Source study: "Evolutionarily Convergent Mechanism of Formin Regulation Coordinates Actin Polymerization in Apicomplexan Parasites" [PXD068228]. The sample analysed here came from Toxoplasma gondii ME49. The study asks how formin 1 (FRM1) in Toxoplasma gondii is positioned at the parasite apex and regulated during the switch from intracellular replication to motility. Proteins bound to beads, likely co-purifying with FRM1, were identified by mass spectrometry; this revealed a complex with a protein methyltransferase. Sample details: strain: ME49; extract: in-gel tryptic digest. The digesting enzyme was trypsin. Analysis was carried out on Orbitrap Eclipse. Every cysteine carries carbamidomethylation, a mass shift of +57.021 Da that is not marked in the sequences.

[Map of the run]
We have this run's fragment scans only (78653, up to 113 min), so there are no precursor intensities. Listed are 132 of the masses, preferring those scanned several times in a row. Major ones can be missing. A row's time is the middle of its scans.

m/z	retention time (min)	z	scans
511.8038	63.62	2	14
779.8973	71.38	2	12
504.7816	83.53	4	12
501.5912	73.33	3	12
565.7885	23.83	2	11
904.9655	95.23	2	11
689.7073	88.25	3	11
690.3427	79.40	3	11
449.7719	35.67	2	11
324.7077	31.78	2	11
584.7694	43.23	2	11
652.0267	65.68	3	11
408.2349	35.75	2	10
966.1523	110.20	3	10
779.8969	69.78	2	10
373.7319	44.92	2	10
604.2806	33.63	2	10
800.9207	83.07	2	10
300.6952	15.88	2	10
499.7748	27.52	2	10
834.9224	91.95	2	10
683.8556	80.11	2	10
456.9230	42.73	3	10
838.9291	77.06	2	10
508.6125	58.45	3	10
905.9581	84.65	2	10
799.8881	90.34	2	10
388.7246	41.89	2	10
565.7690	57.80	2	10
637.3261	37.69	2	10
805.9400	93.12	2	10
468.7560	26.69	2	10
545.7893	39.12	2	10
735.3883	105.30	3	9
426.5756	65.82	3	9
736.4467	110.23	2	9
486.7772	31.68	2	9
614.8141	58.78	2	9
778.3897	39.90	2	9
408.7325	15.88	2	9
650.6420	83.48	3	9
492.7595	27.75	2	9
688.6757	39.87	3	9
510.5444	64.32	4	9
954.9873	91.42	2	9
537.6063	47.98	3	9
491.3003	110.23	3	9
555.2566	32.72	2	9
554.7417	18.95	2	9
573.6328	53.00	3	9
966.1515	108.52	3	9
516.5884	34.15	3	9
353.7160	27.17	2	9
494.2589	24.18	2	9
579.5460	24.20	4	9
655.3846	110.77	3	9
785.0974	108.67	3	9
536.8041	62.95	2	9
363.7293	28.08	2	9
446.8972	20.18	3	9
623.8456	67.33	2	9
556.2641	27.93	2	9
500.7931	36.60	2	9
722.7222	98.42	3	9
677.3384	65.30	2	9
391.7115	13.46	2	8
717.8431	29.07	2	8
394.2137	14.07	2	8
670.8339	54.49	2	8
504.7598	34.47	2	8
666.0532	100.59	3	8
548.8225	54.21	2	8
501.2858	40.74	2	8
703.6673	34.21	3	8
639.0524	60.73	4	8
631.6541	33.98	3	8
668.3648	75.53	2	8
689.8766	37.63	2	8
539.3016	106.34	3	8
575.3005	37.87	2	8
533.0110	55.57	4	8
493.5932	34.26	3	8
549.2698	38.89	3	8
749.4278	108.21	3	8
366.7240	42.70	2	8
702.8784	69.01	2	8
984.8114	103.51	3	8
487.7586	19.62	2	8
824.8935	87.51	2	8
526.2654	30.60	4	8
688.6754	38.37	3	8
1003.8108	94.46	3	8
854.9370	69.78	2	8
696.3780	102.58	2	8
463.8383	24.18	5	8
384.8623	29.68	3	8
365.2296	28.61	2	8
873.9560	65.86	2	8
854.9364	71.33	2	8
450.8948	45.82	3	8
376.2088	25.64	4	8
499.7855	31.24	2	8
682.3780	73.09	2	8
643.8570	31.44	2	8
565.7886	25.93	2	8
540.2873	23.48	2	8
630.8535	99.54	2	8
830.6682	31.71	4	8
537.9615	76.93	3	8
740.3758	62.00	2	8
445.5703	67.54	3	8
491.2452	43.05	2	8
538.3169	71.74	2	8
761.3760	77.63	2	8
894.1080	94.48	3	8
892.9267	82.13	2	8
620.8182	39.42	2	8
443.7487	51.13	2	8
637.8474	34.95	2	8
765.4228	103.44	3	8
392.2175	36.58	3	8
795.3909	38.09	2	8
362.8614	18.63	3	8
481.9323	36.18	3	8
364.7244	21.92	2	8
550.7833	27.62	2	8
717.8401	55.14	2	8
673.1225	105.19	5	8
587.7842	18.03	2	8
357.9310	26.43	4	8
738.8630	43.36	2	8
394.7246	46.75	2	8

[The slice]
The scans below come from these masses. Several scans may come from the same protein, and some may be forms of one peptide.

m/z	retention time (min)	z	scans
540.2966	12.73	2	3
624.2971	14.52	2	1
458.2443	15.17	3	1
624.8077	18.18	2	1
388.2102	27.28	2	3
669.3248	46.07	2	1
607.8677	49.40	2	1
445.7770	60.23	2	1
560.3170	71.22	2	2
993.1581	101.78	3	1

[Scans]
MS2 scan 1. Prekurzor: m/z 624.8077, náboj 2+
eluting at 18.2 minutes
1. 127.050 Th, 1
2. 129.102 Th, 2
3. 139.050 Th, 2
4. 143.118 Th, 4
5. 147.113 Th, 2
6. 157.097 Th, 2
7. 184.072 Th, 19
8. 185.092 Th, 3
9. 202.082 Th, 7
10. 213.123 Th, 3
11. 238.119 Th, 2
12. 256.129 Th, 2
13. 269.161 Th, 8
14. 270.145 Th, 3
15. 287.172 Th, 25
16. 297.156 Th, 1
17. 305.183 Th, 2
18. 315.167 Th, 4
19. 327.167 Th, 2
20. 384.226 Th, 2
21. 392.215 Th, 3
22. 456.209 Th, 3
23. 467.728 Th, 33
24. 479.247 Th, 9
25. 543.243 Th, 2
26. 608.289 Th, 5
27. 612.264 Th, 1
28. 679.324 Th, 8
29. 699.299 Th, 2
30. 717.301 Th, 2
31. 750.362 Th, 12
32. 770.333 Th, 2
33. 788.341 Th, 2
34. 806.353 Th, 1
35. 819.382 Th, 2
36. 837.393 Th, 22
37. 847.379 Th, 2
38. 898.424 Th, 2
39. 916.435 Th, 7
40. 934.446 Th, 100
Likeliest peptide: GSGLPSAAESSSAK - very strong
Protein: Transcription factor/nuclear export subunit 2 (TGME49_270930, S8F4P7)
Explained peaks: 934.446: y_10, 467.728: y_10++, 287.172: y_3-H2O, 837.393: y_9, 184.072: b_3-H2O, 750.362: y_8, 479.247: y_5, 679.324: y_7, 916.435: y_10-H2O, 202.082: b_3, 608.289: y_6, 315.167: b_4, 185.092: int PS, 456.209: int PSAAE, 392.215: y_4, 819.382: y_9-H2O, 238.119: int PSA-H2O, 327.167: int PSAA, 256.129: int PSA, 157.097: int PS-CO, 129.102: y_1-H2O, 543.243: int PSAAES, 147.113: y_1, 305.183: y_3, 127.050: b_2-H2O, 297.156: b_4-H2O

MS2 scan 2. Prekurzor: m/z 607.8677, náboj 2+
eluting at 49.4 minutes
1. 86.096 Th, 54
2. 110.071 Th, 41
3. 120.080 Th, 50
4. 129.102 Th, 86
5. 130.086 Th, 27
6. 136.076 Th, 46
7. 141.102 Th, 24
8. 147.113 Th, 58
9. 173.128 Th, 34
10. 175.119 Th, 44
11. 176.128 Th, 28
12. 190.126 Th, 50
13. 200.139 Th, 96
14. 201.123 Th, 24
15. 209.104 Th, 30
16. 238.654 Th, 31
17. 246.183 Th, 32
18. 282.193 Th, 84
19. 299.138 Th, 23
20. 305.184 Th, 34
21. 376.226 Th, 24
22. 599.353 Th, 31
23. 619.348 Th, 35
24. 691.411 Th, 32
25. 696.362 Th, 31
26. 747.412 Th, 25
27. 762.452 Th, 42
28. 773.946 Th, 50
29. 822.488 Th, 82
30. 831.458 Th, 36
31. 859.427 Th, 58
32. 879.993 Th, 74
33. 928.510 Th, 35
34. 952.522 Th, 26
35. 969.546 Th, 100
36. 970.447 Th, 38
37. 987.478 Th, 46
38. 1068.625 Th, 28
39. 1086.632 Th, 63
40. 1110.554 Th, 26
Likeliest peptide: KGGPLAVQAFVK - very strong
Protein: Transcription factor/nuclear export subunit 2 (TGME49_270930, S8F4P7)
Explained peaks: 969.546: b_10, 129.102: y_1-H2O, 822.488: b_9, 1086.632: y_11, 147.113: y_1, 86.096: immonium L/I, 120.080: immonium F, 762.452: y_7, 246.183: y_2, 691.411: y_6, 599.353: precursor-NH3++, 1068.625: b_11, 130.086: y_1-NH3, 952.522: b_10-NH3, 376.226: b_8++

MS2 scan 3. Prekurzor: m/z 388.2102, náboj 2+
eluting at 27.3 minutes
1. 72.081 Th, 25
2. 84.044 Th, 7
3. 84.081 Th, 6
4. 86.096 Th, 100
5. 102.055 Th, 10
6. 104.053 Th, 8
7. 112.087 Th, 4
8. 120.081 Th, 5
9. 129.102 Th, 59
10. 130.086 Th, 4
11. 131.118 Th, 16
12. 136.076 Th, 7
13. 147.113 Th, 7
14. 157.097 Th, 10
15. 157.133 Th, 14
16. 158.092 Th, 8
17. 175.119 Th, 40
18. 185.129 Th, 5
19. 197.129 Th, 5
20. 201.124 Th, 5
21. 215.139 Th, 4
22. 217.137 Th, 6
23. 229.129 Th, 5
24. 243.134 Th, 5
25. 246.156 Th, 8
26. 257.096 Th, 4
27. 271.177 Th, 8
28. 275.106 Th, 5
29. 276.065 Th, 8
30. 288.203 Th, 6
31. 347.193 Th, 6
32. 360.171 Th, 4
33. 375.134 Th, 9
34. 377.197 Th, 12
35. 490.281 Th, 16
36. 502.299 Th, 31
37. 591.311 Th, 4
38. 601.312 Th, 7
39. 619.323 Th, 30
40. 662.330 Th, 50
Likeliest peptide: GVELMAR - very strong
Protein: Transcription factor/nuclear export subunit 2 (TGME49_270930, S8F4P7)
Explained peaks: 86.096: immonium L/I, 129.102: a_2, 175.119: y_1, 619.323: y_5, 72.081: immonium V, 490.281: y_4, 377.197: y_3, 102.055: immonium E, 157.097: b_2, 158.092: y_1-NH3, 104.053: immonium M, 246.156: y_2, 84.044: immonium E-H2O, 229.129: y_2-NH3, 243.134: int EL, 360.171: y_3-NH3, 112.087: immonium R-NH3, 215.139: int EL-CO

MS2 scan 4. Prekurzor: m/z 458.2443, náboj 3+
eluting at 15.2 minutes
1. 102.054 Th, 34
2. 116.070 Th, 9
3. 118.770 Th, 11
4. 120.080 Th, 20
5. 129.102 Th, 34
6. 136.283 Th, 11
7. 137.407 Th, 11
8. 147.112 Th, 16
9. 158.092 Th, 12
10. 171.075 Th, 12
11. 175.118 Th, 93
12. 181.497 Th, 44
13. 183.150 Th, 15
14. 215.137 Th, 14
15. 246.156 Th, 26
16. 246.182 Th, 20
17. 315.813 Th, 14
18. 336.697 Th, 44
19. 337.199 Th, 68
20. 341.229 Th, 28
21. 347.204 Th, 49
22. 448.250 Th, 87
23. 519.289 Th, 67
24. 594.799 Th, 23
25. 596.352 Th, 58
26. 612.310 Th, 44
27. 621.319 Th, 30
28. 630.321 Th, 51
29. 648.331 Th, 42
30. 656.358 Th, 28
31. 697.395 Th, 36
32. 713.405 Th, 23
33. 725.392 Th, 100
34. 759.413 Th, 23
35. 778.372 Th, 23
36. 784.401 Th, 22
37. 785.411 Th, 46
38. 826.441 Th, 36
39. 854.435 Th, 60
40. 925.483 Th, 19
Likeliest peptide: LARPTGEEATTAR - very strong
Protein: Transcription factor/nuclear export subunit 2 (TGME49_270930, S8F4P7)
Explained peaks: 725.392: b_7, 175.118: y_1, 448.250: y_4, 519.289: y_5, 854.435: b_8, 596.352: b_6, 630.321: y_12++, 347.204: y_3, 648.331: y_6, 697.395: a_7, 826.441: a_8, 102.054: immonium E, 621.319: y_12-H2O++, 341.229: b_3, 246.156: y_2, 594.799: y_11++, 925.483: b_9, 158.092: y_1-NH3

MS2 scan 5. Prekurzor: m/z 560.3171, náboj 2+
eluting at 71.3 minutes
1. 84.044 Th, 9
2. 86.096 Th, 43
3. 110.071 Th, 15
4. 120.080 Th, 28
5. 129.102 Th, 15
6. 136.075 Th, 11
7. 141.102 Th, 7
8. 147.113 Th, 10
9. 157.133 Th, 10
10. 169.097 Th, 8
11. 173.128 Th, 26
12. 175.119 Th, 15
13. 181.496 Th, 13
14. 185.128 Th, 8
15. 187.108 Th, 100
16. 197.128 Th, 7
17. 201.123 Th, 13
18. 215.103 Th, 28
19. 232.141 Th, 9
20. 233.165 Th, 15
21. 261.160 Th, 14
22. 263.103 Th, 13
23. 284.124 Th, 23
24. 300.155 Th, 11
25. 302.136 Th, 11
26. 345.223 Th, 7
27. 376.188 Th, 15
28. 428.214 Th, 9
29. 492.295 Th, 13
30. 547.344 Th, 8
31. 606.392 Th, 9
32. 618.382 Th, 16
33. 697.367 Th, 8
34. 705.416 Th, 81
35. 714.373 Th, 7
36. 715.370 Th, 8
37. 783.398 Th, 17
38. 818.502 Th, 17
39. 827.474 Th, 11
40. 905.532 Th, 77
Likeliest peptide: DVSLSASSILK - very strong
Protein: Transcription factor/nuclear export subunit 2 (TGME49_270930, S8F4P7)
Explained peaks: 187.108: a_2, 705.416: y_7, 905.532: y_9, 86.096: immonium L/I, 215.103: b_2, 173.128: int SL-CO, 284.124: b_3-H2O, 818.502: y_8, 618.382: y_6, 129.102: y_1-H2O, 201.123: int SL, 302.136: b_3, 147.113: y_1, 547.344: y_5

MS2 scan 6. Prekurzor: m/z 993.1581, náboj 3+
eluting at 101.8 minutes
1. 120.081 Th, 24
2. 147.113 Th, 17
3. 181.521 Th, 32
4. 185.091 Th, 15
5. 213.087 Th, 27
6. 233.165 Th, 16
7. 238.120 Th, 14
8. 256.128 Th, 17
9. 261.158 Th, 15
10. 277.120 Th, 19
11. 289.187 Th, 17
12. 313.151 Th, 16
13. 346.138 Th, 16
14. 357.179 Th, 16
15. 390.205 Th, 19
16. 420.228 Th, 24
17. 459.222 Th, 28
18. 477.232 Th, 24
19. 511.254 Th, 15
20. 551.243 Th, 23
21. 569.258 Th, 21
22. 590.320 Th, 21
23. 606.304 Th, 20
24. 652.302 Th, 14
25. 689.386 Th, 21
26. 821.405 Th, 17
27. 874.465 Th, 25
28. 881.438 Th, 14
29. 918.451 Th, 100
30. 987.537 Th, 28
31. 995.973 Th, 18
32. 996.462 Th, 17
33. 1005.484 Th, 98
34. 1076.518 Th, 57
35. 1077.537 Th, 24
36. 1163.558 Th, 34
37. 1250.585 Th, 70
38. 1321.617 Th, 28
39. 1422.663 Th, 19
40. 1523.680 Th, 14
Likeliest peptide: IFESLVQGLPDPSATTASSASPSQWMAAK - very strong
Protein: Transcription factor/nuclear export subunit 2 (TGME49_270930, S8F4P7)
Explained peaks: 918.451: y_8, 1005.484: y_9, 1250.585: y_12, 1076.518: y_10, 1163.558: y_11, 459.222: b_4-H2O, 987.537: b_9, 1321.617: y_13, 213.087: int PD, 874.465: b_8, 420.228: y_4, 477.232: b_4, 120.081: immonium F, 590.320: b_5, 569.258: int PDPSAT, 689.386: b_6, 606.304: y_5, 390.205: b_3, 1422.663: y_14, 277.120: int FE, 995.973: y_20++, 289.187: y_3, 821.405: y_7, 256.128: int PSA, 147.113: y_1, 233.165: a_2, 357.179: int PSAT, 313.151: int PSQ, 261.158: b_2, 185.091: int PS, 652.302: y_13-H2O++, 238.120: int PSA-H2O

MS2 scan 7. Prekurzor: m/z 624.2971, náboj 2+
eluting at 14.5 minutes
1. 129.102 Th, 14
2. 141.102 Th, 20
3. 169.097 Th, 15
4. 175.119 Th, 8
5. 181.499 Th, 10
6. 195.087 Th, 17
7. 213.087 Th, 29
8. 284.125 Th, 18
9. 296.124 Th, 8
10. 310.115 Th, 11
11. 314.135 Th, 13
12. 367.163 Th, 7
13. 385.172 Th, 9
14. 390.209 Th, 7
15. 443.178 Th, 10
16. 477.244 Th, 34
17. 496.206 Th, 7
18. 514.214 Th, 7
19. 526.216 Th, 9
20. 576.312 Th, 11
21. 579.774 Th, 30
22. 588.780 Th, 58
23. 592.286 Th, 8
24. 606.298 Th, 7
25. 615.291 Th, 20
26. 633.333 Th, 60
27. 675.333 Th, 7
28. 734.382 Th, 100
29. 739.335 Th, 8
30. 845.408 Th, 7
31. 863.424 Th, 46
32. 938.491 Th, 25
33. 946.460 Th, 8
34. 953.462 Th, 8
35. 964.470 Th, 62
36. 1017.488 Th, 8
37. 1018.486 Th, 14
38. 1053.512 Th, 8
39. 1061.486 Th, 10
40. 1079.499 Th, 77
Likeliest peptide: APDTETGVSSAGR - very strong
Protein: Transcription factor/nuclear export subunit 2 (TGME49_270930, S8F4P7)
Explained peaks: 734.382: y_8, 1079.499: y_11, 964.470: y_10, 633.333: y_7, 588.780: y_12++, 863.424: y_9, 477.244: y_5, 579.774: y_12-H2O++, 213.087: int PD, 615.291: precursor-H2O++, 141.102: a_2, 284.125: b_3, 169.097: b_2, 314.135: int PDT, 576.312: y_6, 443.178: int PDTE, 1061.486: y_11-H2O, 385.172: b_4, 296.124: int PDT-H2O, 946.460: y_10-H2O, 175.119: y_1, 367.163: b_4-H2O, 845.408: y_9-H2O, 496.206: b_5-H2O, 390.209: y_4, 514.214: b_5

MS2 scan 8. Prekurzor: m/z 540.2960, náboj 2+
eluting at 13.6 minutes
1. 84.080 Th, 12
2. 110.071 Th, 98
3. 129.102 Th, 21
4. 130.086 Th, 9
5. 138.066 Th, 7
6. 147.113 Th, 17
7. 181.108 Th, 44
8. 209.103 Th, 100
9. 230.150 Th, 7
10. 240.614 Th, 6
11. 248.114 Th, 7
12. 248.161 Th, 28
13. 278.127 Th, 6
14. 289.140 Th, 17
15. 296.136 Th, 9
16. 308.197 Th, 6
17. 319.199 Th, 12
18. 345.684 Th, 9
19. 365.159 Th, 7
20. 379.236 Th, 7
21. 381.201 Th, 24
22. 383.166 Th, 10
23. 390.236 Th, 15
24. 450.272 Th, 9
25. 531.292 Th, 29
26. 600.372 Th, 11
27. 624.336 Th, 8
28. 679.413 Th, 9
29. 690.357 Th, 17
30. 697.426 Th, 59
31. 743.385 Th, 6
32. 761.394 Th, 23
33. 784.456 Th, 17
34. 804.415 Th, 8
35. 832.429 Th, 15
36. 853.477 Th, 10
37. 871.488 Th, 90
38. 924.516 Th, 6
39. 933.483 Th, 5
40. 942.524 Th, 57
Likeliest peptide: HASSPPLAATK - very strong
Protein: Transcription factor/nuclear export subunit 2 (TGME49_270930, S8F4P7)
Explained peaks: 209.103: b_2, 110.071: immonium H, 871.488: y_9, 697.426: y_7, 942.524: y_10, 181.108: a_2, 531.292: precursor-H2O++, 248.161: y_2, 381.201: b_8++, 761.394: b_8, 129.102: y_1-H2O, 147.113: y_1, 784.456: y_8, 289.140: b_6++, 690.357: b_7, 390.236: y_4, 832.429: b_9, 84.080: immonium K-NH3, 319.199: y_3, 600.372: y_6, 853.477: y_9-H2O, 383.166: b_4, 450.272: int PPLAA, 679.413: y_7-H2O, 130.086: y_1-NH3, 345.684: b_7++, 296.136: b_3, 365.159: b_4-H2O, 379.236: int PPLA, 230.150: y_2-H2O, 924.516: y_10-H2O, 240.614: b_5++, 743.385: b_8-H2O, 278.127: b_3-H2O, 308.197: int PPL, 933.483: b_10

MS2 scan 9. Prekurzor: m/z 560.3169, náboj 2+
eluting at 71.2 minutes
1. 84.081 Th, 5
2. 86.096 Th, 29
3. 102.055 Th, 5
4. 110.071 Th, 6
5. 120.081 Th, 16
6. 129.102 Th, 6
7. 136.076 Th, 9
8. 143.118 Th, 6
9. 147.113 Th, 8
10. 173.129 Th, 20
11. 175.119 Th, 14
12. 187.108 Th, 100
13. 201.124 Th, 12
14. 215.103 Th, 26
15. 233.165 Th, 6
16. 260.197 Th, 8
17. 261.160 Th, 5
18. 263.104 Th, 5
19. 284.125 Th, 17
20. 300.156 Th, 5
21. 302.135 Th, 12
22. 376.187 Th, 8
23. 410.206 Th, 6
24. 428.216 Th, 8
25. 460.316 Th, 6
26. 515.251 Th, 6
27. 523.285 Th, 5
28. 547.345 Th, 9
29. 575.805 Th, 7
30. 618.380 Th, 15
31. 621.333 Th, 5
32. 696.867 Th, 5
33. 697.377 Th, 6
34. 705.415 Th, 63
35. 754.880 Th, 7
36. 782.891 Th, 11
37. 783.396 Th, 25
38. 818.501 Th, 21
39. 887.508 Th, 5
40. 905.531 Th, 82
Same precursor as scan 5 and at about the same time. Shared peaks include that scan's b_2, b_3, y_1, y_5, y_6, y_7, y_8 and y_9.
Likeliest peptide: DVSLSASSILK - very strong
Protein: Transcription factor/nuclear export subunit 2 (TGME49_270930, S8F4P7)
Explained peaks: 187.108: a_2, 905.531: y_9, 705.415: y_7, 86.096: immonium L/I, 215.103: b_2, 818.501: y_8, 173.129: int SL-CO, 284.125: b_3-H2O, 618.380: y_6, 201.124: int SL, 302.135: b_3, 547.345: y_5, 147.113: y_1, 260.197: y_2, 460.316: y_4, 129.102: y_1-H2O, 84.081: immonium K-NH3

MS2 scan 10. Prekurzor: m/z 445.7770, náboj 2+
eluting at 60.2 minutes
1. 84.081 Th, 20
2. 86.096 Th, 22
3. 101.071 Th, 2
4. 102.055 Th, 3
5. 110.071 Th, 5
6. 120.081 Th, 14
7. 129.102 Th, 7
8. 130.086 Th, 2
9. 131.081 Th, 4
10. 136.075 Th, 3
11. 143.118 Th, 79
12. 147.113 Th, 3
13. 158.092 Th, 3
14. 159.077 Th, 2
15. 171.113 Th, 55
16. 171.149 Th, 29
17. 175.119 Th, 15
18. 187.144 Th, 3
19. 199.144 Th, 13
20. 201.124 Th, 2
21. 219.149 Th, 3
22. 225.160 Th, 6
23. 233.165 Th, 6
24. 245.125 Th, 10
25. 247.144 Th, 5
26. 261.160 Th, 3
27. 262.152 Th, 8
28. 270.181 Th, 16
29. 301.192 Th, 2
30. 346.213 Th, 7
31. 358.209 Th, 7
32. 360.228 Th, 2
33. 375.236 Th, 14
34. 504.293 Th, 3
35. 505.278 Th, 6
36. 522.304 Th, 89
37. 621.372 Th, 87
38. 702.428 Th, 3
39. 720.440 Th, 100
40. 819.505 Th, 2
Likeliest peptide: AVVVFLSR - very strong
Protein: Transcription factor/nuclear export subunit 2 (TGME49_270930, S8F4P7)
Explained peaks: 720.440: y_6, 522.304: y_4, 621.372: y_5, 143.118: a_2, 171.113: b_2, 171.149: int VV-CO, 86.096: immonium L/I, 270.181: b_3, 175.119: y_1, 120.081: immonium F, 375.236: y_3, 199.144: int VV, 245.125: y_2-NH3, 262.152: y_2, 346.213: int VVF, 358.209: y_3-NH3, 233.165: int FL-CO, 505.278: y_4-NH3, 247.144: int VF, 261.160: int FL, 702.428: y_6-H2O, 158.092: y_1-NH3, 219.149: int VF-CO, 504.293: y_4-H2O, 201.124: int LS, 360.228: int VFL, 819.505: y_7

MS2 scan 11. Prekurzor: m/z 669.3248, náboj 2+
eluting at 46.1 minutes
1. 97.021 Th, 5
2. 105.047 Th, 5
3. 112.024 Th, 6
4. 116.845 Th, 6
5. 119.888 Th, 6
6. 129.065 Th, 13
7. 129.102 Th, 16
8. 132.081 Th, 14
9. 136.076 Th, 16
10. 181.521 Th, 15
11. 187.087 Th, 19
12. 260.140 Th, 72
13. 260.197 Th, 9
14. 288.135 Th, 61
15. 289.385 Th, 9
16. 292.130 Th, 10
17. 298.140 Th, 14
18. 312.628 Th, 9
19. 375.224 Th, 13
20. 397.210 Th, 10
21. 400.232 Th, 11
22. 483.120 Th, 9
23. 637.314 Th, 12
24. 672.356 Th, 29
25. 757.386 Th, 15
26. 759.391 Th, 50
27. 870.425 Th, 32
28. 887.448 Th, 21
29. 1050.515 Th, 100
Likeliest peptide: TWYQSPAEVEK - very strong
Protein: Transcription factor/nuclear export subunit 2 (TGME49_270930, S8F4P7)
Explained peaks: 1050.515: y_9, 260.140: a_2, 288.135: b_2, 759.391: y_7, 870.425: y_8-NH3, 672.356: y_6, 887.448: y_8, 136.076: immonium Y, 129.102: y_1-H2O, 298.140: int PAE, 375.224: y_3, 397.210: int PAEV, 292.130: int YQ

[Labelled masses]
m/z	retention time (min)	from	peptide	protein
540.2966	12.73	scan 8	HASSPPLAATK	Transcription factor/nuclear export subunit 2 (S8F4P7)
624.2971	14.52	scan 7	APDTETGVSSAGR	Transcription factor/nuclear export subunit 2 (S8F4P7)
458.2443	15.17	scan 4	LARPTGEEATTAR	Transcription factor/nuclear export subunit 2 (S8F4P7)
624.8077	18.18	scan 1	GSGLPSAAESSSAK	Transcription factor/nuclear export subunit 2 (S8F4P7)
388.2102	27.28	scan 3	GVELMAR	Transcription factor/nuclear export subunit 2 (S8F4P7)
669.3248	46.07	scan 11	TWYQSPAEVEK	Transcription factor/nuclear export subunit 2 (S8F4P7)
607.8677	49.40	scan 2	KGGPLAVQAFVK	Transcription factor/nuclear export subunit 2 (S8F4P7)
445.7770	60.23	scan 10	AVVVFLSR	Transcription factor/nuclear export subunit 2 (S8F4P7)
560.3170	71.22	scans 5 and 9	DVSLSASSILK	Transcription factor/nuclear export subunit 2 (S8F4P7)
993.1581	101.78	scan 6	IFESLVQGLPDPSATTASSASPSQWMAAK	Transcription factor/nuclear export subunit 2 (S8F4P7)

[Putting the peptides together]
- Scans 1, 2, 3, 4, 5, 6, 7, 8, 9, 10 and 11: 10 peptides of Transcription factor/nuclear export subunit 2 (TGME49_270930, S8F4P7). These scans cover residues 2034-2045, 2162-2198, 2210-2216, 2231-2241, 2251-2261, 2300-2310, 2413-2425, 2476-2488 and 2557-2570 of its 3000 residues.